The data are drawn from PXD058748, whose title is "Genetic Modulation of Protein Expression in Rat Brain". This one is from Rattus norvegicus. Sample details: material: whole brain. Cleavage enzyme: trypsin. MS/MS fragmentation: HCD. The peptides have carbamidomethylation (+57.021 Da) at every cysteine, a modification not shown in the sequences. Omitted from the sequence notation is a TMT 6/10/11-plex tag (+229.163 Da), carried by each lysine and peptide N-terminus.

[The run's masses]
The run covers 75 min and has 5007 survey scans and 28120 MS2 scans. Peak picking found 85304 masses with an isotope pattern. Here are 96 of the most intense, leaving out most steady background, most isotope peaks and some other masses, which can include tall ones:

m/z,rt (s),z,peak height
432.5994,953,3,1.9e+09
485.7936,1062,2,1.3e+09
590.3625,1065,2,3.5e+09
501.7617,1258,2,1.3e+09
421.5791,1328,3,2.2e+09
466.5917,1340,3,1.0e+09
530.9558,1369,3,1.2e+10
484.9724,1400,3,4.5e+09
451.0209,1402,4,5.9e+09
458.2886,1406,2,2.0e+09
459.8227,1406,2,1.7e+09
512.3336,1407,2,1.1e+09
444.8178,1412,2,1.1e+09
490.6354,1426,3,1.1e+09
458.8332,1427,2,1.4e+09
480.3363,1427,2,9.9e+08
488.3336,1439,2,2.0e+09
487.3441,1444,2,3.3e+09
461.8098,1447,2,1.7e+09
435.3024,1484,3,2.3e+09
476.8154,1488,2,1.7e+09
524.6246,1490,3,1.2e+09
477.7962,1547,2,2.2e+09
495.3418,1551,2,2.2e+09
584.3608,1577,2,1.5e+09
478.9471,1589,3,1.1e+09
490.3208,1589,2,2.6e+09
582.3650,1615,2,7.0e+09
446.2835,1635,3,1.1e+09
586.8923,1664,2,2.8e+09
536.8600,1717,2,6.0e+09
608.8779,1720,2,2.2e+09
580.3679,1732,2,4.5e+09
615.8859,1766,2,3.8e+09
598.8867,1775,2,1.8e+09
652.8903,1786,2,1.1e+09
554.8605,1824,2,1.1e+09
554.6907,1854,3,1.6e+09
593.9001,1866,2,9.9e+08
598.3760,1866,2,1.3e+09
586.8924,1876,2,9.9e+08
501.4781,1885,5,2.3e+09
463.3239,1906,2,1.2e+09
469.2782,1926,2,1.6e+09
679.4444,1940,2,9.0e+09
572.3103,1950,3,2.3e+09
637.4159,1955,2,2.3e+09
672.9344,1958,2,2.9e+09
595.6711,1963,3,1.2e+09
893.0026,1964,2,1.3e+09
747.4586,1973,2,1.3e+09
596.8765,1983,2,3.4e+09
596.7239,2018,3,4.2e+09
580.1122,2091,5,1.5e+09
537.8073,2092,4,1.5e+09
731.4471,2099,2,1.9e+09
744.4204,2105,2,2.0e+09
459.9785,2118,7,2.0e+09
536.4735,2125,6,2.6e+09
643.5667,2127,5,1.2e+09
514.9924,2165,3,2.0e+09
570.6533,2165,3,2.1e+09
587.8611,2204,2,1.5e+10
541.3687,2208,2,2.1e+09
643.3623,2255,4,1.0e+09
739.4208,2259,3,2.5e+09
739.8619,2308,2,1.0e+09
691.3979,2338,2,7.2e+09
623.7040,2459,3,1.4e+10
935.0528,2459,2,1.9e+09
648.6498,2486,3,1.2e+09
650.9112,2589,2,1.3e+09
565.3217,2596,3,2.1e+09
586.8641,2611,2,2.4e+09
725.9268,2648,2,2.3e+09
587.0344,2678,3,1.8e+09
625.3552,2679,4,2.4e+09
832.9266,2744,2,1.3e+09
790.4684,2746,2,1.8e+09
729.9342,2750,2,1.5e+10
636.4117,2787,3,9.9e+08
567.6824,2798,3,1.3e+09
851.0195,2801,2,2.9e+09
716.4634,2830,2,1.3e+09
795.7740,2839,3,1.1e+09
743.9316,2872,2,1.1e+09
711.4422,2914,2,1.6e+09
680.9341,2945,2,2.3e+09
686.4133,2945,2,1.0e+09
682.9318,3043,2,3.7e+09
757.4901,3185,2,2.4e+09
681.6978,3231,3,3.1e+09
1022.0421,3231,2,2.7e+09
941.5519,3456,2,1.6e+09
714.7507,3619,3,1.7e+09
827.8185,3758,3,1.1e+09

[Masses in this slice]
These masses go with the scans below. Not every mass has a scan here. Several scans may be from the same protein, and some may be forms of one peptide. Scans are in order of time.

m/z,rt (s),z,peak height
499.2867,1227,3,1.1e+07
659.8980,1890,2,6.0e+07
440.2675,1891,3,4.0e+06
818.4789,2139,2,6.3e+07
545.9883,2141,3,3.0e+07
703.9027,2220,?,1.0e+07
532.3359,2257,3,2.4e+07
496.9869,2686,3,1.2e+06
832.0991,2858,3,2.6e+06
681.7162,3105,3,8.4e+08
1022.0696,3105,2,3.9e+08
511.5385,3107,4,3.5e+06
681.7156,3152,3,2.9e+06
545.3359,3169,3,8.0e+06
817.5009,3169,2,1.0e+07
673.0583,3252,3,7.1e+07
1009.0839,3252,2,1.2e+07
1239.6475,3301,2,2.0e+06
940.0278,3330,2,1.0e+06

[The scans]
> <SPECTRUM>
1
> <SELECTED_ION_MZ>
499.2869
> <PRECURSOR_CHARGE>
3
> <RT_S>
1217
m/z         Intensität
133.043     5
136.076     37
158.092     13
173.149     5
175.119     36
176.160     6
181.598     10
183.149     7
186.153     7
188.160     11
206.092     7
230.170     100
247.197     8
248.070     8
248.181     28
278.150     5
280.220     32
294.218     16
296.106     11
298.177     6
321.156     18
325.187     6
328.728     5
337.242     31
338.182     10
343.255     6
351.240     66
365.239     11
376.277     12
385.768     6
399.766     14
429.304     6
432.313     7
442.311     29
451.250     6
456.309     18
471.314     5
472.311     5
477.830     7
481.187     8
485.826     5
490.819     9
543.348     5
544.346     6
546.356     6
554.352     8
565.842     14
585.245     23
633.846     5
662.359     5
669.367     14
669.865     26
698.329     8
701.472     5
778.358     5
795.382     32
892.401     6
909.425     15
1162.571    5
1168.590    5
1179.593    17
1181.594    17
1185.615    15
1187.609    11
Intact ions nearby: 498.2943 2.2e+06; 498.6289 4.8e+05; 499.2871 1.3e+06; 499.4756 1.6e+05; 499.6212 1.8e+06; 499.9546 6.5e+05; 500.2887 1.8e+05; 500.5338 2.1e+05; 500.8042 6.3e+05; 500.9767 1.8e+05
Ranked matches:
* KNPLSCYR: 99%
Source protein: Afamin (Afm, P36953)
Assignments: 175.119 is y1+, 338.182 is y2+, 585.245 is y4+, 698.329 is y5+, 795.382 is y6+, 909.425 is y7+, 294.218 is b1++, 701.472 is b2+, 351.240 is b2++, 399.766 is b3++, 456.309 is b4++, 158.092 is y1-NH3+, 321.156 is y2-NH3+, 481.187 is y3-NH3+, 778.358 is y6-NH3+, 892.401 is y7-NH3+, 490.819 is b5-H2O++, 298.177 is int(PLS), 325.187 is int(NPL), 133.043 is imm(C(cam)), 136.076 is imm(Y), 230.170 is tag ion

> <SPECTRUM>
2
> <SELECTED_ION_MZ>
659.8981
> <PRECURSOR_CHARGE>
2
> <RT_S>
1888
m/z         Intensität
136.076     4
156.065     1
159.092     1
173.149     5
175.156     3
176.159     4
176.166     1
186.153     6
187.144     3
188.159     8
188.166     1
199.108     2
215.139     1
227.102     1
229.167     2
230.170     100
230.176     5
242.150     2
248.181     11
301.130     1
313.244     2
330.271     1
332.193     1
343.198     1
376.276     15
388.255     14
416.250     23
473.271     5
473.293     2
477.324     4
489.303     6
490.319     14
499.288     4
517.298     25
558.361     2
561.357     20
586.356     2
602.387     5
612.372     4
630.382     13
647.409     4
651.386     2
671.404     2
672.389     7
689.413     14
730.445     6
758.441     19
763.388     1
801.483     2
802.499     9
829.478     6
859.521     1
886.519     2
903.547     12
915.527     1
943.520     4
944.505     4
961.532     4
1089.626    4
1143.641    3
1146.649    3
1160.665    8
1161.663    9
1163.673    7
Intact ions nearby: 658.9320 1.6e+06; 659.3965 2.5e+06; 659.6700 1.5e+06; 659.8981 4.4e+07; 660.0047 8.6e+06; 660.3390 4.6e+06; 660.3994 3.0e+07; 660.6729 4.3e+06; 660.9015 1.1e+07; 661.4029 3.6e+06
Ranked matches:
* WTLQANK: 99%
Source protein: Solute carrier family 15 member 2 (Slc15a2, Q63424)
Assignments: 376.276 is y1+, 490.319 is y2+, 561.357 is y3+, 689.413 is y4+, 802.499 is y5+, 903.547 is y6+, 416.250 is b1+, 517.298 is b2+, 630.382 is b3+, 758.441 is b4+, 829.478 is b5+, 943.520 is b6+, 473.293 is y2-NH3+, 671.404 is y4-H2O+, 672.389 is y4-NH3+, 886.519 is y6-NH3+, 499.288 is b2-H2O+, 612.372 is b3-H2O+, 388.255 is a1+, 489.303 is a2+, 602.387 is a3+, 730.445 is a4+, 801.483 is a5+, 915.527 is a6+, 651.386 is precursor-NH3++, 187.144 is int(TL-CO), 215.139 is int(TL), 242.150 is int(LQ), 343.198 is int(TLQ), 159.092 is imm(W), 230.170 is tag ion

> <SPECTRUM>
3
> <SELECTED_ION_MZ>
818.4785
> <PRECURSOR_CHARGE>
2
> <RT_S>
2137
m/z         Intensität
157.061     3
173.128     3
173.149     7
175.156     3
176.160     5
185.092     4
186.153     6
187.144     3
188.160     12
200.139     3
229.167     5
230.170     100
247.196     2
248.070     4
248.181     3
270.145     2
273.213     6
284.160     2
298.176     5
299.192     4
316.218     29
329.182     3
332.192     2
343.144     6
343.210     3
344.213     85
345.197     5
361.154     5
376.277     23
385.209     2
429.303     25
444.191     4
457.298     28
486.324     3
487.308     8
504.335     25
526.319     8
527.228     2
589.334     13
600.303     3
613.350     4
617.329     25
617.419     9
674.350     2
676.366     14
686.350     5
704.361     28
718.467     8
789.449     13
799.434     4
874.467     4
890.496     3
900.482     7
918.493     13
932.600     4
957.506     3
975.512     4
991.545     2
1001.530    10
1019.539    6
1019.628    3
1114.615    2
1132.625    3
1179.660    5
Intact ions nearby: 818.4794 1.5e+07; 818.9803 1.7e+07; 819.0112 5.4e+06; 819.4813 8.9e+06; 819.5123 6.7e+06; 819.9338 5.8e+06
Ranked matches:
* NICSLTTIQK: 99%
Source protein: WD repeat domain phosphoinositide-interacting protein 2 (Wipi2, Q6AY57)
Assignments: 376.277 is y1+, 504.335 is y2+, 617.419 is y3+, 718.467 is y4+, 932.600 is y6+, 1019.628 is y7+, 1179.660 is y8+, 344.213 is b1+, 457.298 is b2+, 617.329 is b3+, 704.361 is b4+, 918.493 is b6+, 1019.539 is b7+, 1132.625 is b8+, 486.324 is y2-H2O+, 487.308 is y2-NH3+, 600.303 is b3-NH3+, 686.350 is b4-H2O+, 799.434 is b5-H2O+, 900.482 is b6-H2O+, 1001.530 is b7-H2O+, 1114.615 is b8-H2O+, 316.218 is a1+, 429.303 is a2+, 589.334 is a3+, 676.366 is a4+, 890.496 is a6+, 991.545 is a7+, 248.070 is int(CS), 343.144 is int(ICS-H2O), 361.154 is int(ICS), 230.170 is tag ion

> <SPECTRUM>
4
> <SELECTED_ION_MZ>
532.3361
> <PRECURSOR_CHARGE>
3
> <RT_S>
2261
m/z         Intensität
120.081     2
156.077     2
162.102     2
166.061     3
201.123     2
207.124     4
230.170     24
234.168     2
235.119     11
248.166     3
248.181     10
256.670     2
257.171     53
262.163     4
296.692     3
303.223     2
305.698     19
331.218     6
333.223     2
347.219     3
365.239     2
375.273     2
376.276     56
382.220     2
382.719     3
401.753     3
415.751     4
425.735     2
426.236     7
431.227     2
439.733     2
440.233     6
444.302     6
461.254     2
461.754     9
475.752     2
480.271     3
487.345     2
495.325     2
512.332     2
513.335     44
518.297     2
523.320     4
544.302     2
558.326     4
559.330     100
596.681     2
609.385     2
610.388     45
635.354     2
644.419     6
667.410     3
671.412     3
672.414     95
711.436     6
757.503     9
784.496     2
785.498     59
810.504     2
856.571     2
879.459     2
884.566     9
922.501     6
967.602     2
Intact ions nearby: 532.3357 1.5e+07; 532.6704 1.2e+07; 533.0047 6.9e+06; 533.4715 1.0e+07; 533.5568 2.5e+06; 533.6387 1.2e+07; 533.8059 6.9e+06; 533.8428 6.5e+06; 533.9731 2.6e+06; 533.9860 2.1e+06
Ranked matches:
* TLDLLVTPHK: 99%
Source protein: Voltage-dependent P/Q-type calcium channel subunit alpha (Cacna1a, A0A0G2JXK1)
Assignments: 376.276 is y1+, 513.335 is y2+, 257.171 is y2++, 610.388 is y3+, 305.698 is y3++, 711.436 is y4+, 810.504 is y5+, 331.218 is b1+, 444.302 is b2+, 559.330 is b3+, 672.414 is b4+, 785.498 is b5+, 884.566 is b6+, 495.325 is y2-H2O+, 347.219 is y4-H2O++, 967.602 is b7-H2O+, 303.223 is a1+, 644.419 is a4+, 757.503 is a5+, 856.571 is a6+, 201.123 is int(VT), 207.124 is int(PH-CO), 235.119 is int(PH), 230.170 is tag ion

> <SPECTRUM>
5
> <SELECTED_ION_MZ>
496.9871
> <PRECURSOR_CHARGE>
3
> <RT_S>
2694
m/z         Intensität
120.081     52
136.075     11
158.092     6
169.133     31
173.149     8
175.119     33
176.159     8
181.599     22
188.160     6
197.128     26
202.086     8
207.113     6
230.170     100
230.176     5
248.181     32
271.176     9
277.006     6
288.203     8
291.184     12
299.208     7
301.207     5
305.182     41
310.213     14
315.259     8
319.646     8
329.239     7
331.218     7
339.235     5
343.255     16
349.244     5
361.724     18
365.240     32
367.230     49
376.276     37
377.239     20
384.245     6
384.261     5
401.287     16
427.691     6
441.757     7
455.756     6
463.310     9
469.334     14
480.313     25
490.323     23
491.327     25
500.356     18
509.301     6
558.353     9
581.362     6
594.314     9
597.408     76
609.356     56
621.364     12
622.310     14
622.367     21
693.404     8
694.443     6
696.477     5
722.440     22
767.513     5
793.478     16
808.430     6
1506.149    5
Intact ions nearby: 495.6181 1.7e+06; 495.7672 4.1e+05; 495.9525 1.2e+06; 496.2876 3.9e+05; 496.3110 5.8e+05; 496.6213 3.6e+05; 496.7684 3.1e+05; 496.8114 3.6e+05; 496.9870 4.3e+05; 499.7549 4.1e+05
Ranked matches:
* HLELAVPVILR: 99%
Source protein: Albumin superfamily member 1 (Albfm1, F7FAY5)
Assignments: 175.119 is y1+, 288.203 is y2+, 401.287 is y3+, 500.356 is y4+, 597.408 is y5+, 299.208 is y5++, 696.477 is y6+, 767.513 is y7+, 384.261 is y7++, 367.230 is b1+, 480.313 is b2+, 609.356 is b3+, 305.182 is b3++, 722.440 is b4+, 361.724 is b4++, 793.478 is b5+, 158.092 is y1-NH3+, 271.176 is y2-NH3+, 339.235 is a1+, 581.362 is a3+, 694.443 is a4+, 310.213 is int(PVI), 230.170 is tag ion

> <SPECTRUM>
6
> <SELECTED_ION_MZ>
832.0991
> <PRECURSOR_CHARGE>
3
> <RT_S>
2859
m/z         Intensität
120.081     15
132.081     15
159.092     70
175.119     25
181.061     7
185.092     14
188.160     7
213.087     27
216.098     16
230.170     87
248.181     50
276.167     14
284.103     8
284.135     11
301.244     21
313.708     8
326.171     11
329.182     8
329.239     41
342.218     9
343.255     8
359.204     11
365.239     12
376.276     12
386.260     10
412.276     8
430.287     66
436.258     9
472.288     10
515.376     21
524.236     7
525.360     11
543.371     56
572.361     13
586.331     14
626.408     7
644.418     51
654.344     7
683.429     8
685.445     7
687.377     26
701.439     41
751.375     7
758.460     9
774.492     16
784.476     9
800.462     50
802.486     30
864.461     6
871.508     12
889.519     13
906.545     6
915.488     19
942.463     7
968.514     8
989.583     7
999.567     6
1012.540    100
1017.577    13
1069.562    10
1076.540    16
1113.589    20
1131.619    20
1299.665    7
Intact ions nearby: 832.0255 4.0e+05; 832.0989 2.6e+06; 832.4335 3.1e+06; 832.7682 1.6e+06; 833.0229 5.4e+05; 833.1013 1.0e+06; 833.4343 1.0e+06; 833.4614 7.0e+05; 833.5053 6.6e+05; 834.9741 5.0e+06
Ranked matches:
* VTITGTSQNWTPDLTNLM(+15.99)TR: 99%
Source protein: Olfactory marker protein (Omp, P08523)
Assignments: 175.119 is y1+, 276.167 is y2+, 751.375 is y6+, 864.461 is y7+, 1076.540 is y9+, 329.239 is b1+, 430.287 is b2+, 543.371 is b3+, 644.418 is b4+, 701.439 is b5+, 802.486 is b6+, 889.519 is b7+, 1017.577 is b8+, 1131.619 is b9+, 359.204 is y3-CH4SO+, 472.288 is y4-CH4SO+, 586.331 is y5-CH4SO+, 687.377 is y6-CH4SO+, 800.462 is y7-CH4SO+, 915.488 is y8-CH4SO+, 1012.540 is y9-CH4SO+, 1113.589 is y10-CH4SO+, 1299.665 is y11-CH4SO+, 412.276 is b2-H2O+, 525.360 is b3-H2O+, 626.408 is b4-H2O+, 683.429 is b5-H2O+, 784.476 is b6-H2O+, 871.508 is b7-H2O+, 999.567 is b8-H2O+, 301.244 is a1+, 515.376 is a3+, 774.492 is a6+, 989.583 is a8+, 185.092 is int(PD-CO), 213.087 is int(PD), 216.098 is int(SQ), 326.171 is int(PDL), 329.182 is int(LTN), 654.344 is int(PDLTNL), 159.092 is imm(W), 230.170 is tag ion

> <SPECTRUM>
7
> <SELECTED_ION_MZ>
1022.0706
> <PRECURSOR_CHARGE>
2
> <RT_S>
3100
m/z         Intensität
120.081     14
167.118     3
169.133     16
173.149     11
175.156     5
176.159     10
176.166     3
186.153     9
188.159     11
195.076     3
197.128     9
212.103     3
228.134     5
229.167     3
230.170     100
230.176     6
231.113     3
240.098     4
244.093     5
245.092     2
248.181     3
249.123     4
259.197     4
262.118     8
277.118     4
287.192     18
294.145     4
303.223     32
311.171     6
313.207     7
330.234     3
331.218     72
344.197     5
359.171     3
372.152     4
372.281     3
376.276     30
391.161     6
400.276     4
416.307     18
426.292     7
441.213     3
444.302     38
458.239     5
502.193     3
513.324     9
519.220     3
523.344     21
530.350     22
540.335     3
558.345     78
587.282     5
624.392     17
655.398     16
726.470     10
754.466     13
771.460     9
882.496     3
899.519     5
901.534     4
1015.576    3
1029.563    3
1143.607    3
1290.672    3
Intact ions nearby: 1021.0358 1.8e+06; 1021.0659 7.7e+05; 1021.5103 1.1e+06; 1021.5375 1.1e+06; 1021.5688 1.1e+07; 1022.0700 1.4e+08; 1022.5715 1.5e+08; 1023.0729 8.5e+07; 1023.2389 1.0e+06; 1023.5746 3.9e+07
Ranked matches:
* TLNPVFNEQFTFK: 99%
Source protein: Synaptotagmin-1 (Syt1, P21707)
Assignments: 376.276 is y1+, 523.344 is y2+, 624.392 is y3+, 771.460 is y4+, 899.519 is y5+, 331.218 is b1+, 444.302 is b2+, 558.345 is b3+, 655.398 is b4+, 754.466 is b5+, 901.534 is b6+, 1015.576 is b7+, 882.496 is y5-NH3+, 426.292 is b2-H2O+, 540.335 is b3-H2O+, 303.223 is a1+, 416.307 is a2+, 530.350 is a3+, 726.470 is a5+, 169.133 is int(PV-CO), 197.128 is int(PV), 212.103 is int(NP), 228.134 is int(LN), 231.113 is int(FT-H2O), 244.093 is int(NE), 249.123 is int(FT), 262.118 is int(FN), 311.171 is int(NPV), 344.197 is int(PVF), 372.152 is int(NEQ), 391.161 is int(FNE), 458.239 is int(NPVF), 519.220 is int(FNEQ), 587.282 is int(PVFNE), 120.081 is imm(F), 230.170 is tag ion

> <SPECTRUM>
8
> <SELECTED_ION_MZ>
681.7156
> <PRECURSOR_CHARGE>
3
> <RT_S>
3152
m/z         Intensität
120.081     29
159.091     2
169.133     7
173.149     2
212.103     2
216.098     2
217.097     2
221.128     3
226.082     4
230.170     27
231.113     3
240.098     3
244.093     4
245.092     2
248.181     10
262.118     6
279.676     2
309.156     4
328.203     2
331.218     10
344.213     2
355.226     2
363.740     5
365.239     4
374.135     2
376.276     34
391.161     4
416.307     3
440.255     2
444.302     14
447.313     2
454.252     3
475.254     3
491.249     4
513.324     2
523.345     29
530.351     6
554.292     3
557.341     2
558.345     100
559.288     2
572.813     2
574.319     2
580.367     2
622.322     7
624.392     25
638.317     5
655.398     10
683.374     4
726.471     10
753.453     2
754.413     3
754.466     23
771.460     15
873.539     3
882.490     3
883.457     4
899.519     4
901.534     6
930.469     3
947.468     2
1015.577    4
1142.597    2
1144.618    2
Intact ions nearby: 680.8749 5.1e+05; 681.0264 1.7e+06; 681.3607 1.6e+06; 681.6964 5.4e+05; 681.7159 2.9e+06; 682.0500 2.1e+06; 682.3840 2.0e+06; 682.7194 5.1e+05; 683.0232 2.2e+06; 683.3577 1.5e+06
The same neutral mass as scan 7, at another charge. Recurring here: scan 7's b5+, b6+, b7+, y1+, y2+, y3+, y4+ and y5+.
Ranked matches:
* TLNPVFNEQFTFK: 99%
Source protein: Synaptotagmin-1 (Syt1, P21707)
Assignments: 376.276 is y1+, 523.345 is y2+, 624.392 is y3+, 771.460 is y4+, 899.519 is y5+, 1142.597 is y7+, 331.218 is b1+, 444.302 is b2+, 558.345 is b3+, 655.398 is b4+, 754.466 is b5+, 901.534 is b6+, 1015.577 is b7+, 1144.618 is b8+, 753.453 is y4-H2O+, 882.490 is y5-NH3+, 416.307 is a2+, 530.351 is a3+, 726.471 is a5+, 873.539 is a6+, 212.103 is int(NP), 216.098 is int(NE-CO), 226.082 is int(NE-H2O), 244.093 is int(NE), 262.118 is int(FN), 391.161 is int(FNE), 120.081 is imm(F), 230.170 is tag ion

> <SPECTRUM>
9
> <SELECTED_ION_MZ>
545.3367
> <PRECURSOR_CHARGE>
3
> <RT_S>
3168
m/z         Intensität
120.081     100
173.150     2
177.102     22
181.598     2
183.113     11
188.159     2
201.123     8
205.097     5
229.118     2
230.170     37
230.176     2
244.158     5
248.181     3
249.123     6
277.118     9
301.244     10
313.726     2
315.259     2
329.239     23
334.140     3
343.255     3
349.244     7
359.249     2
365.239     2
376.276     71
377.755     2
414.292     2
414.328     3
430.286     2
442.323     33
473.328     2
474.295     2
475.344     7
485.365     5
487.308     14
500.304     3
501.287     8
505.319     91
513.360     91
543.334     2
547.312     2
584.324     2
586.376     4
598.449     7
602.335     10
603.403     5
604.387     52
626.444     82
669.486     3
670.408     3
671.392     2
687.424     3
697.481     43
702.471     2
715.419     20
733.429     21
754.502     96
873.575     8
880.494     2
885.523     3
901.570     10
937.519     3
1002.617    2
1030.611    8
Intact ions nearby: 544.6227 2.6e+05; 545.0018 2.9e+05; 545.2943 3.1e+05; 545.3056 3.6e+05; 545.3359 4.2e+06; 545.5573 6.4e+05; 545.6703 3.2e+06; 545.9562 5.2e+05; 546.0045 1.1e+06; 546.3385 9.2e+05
Ranked matches:
* VLALAGFEVEK: 99%
Source protein: Protein LZIC (Lzic, Q5PQN7)
Assignments: 376.276 is y1+, 505.319 is y2+, 604.387 is y3+, 733.429 is y4+, 880.494 is y5+, 937.519 is y6+, 329.239 is b1+, 442.323 is b2+, 513.360 is b3+, 626.444 is b4+, 697.481 is b5+, 754.502 is b6+, 901.570 is b7+, 1030.611 is b8+, 359.249 is y1-NH3+, 487.308 is y2-H2O+, 244.158 is y2-H2O++, 586.376 is y3-H2O+, 715.419 is y4-H2O+, 301.244 is a1+, 414.328 is a2+, 485.365 is a3+, 598.449 is a4+, 669.486 is a5+, 873.575 is a7+, 1002.617 is a8+, 177.102 is int(GF-CO), 201.123 is int(EV-CO), 205.097 is int(GF), 229.118 is int(EV), 249.123 is int(FE-CO), 277.118 is int(FE), 334.140 is int(GFE), 120.081 is imm(F), 230.170 is tag ion

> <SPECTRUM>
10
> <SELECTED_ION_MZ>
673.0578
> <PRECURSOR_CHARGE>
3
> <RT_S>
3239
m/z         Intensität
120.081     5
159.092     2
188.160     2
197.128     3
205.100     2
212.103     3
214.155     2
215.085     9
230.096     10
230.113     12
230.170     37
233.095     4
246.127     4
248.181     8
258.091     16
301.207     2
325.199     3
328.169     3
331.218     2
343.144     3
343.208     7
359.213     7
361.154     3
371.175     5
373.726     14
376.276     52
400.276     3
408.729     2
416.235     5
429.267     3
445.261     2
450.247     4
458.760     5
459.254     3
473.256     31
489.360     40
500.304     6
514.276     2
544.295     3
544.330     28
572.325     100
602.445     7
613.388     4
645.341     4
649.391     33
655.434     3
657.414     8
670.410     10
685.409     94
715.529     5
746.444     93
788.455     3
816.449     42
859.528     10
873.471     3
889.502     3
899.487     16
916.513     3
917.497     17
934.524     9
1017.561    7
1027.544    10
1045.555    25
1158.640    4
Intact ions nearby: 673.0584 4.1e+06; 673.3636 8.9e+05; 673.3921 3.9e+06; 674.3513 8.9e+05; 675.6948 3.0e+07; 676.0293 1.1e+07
Ranked matches:
* ENVIMTQILPCIK: 99%
Source protein: Protein phosphatase 2 scaffold subunit A alpha (Ppp2r1a, A0ABK0M661)
Assignments: 376.276 is y1+, 489.360 is y2+, 649.391 is y3+, 325.199 is y3++, 746.444 is y4+, 373.726 is y4++, 859.528 is y5+, 359.213 is b1+, 473.256 is b2+, 572.325 is b3+, 685.409 is b4+, 816.449 is b5+, 917.497 is b6+, 1045.555 is b7+, 1158.640 is b8+, 899.487 is b6-H2O+, 1027.544 is b7-H2O+, 331.218 is a1+, 445.261 is a2+, 544.330 is a3+, 657.414 is a4+, 788.455 is a5+, 889.502 is a6+, 1017.561 is a7+, 205.100 is int(MT-CO), 212.103 is int(TQ-H2O), 215.085 is int(MT-H2O), 230.096 is int(PC-CO), 230.113 is int(TQ), 233.095 is int(MT), 258.091 is int(PC), 343.144 is int(MTQ-H2O), 361.154 is int(MTQ), 371.175 is int(LPC), 230.170 is tag ion
Likely interfering peptide: AGAALGFGTDNVILIK (3+), giving 429.267 is b3+, 500.304 is b4+, 602.445 is y3+, 613.388 is b5+, 670.410 is b6+, 715.529 is y4+

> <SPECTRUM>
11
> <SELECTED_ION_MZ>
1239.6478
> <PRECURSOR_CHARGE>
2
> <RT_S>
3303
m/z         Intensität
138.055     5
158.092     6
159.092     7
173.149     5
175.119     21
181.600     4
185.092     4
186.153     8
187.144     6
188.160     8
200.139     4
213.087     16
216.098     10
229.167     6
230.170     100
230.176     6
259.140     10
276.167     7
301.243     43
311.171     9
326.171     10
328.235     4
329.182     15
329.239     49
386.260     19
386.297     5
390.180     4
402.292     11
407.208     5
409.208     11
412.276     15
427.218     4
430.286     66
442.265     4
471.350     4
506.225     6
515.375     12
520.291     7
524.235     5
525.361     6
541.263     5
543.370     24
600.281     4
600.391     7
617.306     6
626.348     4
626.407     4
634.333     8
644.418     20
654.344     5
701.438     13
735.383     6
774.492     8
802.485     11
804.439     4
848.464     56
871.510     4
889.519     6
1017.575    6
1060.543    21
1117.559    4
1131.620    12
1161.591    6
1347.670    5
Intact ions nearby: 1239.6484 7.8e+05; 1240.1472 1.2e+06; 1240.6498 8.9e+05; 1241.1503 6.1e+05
Relative to scan 6, this peptide measures about 15.99 Da lighter. Shared peaks include that scan's b4+, b5+, b6+, b7+, b8+, b9+, y1+ and y2+. Moved by the same mass: that scan's y6+ to 735.383, y7+ to 848.464, y9+ to 1060.543.
Ranked matches:
* VTITGTSQNWTPDLTNLMTR: 99%
Source protein: Olfactory marker protein (Omp, P08523)
Assignments: 175.119 is y1+, 276.167 is y2+, 407.208 is y3+, 520.291 is y4+, 634.333 is y5+, 735.383 is y6+, 848.464 is y7+, 1060.543 is y9+, 1161.591 is y10+, 1347.670 is y11+, 329.239 is b1+, 430.286 is b2+, 543.370 is b3+, 644.418 is b4+, 701.438 is b5+, 802.485 is b6+, 889.519 is b7+, 1017.575 is b8+, 1131.620 is b9+, 158.092 is y1-NH3+, 259.140 is y2-NH3+, 390.180 is y3-NH3+, 617.306 is y5-NH3+, 412.276 is b2-H2O+, 525.361 is b3-H2O+, 626.407 is b4-H2O+, 871.510 is b7-H2O+, 301.243 is a1+, 402.292 is a2+, 515.375 is a3+, 774.492 is a6+, 185.092 is int(PD-CO), 213.087 is int(PD), 216.098 is int(SQ), 311.171 is int(LTN-H2O), 326.171 is int(PDL), 329.182 is int(LTN), 427.218 is int(TPDL), 442.265 is int(LTNL), 541.263 is int(PDLTN), 654.344 is int(PDLTNL), 159.092 is imm(W), 230.170 is tag ion

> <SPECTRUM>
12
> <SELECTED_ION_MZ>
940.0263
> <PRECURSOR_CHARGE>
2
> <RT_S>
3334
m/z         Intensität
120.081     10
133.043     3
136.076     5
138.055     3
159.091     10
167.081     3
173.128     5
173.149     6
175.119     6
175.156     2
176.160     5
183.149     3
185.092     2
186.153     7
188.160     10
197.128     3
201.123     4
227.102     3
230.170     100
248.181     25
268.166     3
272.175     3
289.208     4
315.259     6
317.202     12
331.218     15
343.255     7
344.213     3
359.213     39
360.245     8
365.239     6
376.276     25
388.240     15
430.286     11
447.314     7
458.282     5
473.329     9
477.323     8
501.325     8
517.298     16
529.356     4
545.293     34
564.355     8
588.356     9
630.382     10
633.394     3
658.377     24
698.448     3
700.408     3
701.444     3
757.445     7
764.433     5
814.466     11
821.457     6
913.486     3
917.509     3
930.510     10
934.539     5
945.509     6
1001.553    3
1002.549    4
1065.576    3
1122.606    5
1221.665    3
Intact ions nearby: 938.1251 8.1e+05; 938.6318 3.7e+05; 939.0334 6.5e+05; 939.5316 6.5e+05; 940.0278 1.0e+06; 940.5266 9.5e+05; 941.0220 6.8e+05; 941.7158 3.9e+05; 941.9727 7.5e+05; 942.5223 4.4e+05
Ranked matches:
* EWLVGMLGAESTK: 99%
Source protein: DNA topoisomerase 2 (Top2b, A0A8I5Y7L4)
Assignments: 376.276 is y1+, 477.323 is y2+, 564.355 is y3+, 764.433 is y5+, 821.457 is y6+, 934.539 is y7+, 1065.576 is y8+, 1122.606 is y9+, 1221.665 is y10+, 359.213 is b1+, 545.293 is b2+, 658.377 is b3+, 757.445 is b4+, 814.466 is b5+, 945.509 is b6+, 917.509 is y7-NH3+, 331.218 is a1+, 517.298 is a2+, 630.382 is a3+, 159.091 is imm(W), 230.170 is tag ion

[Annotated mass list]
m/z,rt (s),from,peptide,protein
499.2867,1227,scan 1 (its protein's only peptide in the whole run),KNPLSCYR,Afm (rests on one peptide)
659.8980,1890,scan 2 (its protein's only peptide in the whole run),WTLQANK,Slc15a2 (rests on one peptide)
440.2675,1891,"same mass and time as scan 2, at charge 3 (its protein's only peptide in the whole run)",WTLQANK,Slc15a2 (rests on one peptide)
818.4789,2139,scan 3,NICSLTTIQK,Wipi2
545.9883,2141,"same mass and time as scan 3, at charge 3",NICSLTTIQK,Wipi2
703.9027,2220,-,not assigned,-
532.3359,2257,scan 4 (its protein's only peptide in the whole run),TLDLLVTPHK,Cacna1a (rests on one peptide)
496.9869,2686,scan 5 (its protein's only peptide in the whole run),HLELAVPVILR,Albfm1 (rests on one peptide)
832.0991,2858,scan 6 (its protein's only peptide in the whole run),VTITGTSQNWTPDLTNLM(+15.99)TR,Omp (rests on one peptide)
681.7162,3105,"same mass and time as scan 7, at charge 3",TLNPVFNEQFTFK,Syt1
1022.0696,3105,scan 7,TLNPVFNEQFTFK,Syt1
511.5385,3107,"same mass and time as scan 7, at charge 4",TLNPVFNEQFTFK,Syt1
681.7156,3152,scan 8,TLNPVFNEQFTFK,Syt1
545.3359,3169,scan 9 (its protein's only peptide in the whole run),VLALAGFEVEK,Lzic (rests on one peptide)
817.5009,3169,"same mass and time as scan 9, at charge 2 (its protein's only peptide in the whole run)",VLALAGFEVEK,Lzic (rests on one peptide)
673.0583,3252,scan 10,ENVIMTQILPCIK,Ppp2r1a
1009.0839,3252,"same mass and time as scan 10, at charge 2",ENVIMTQILPCIK,Ppp2r1a
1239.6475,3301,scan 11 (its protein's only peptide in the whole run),VTITGTSQNWTPDLTNLMTR,Omp (rests on one peptide)
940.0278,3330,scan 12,EWLVGMLGAESTK,Top2b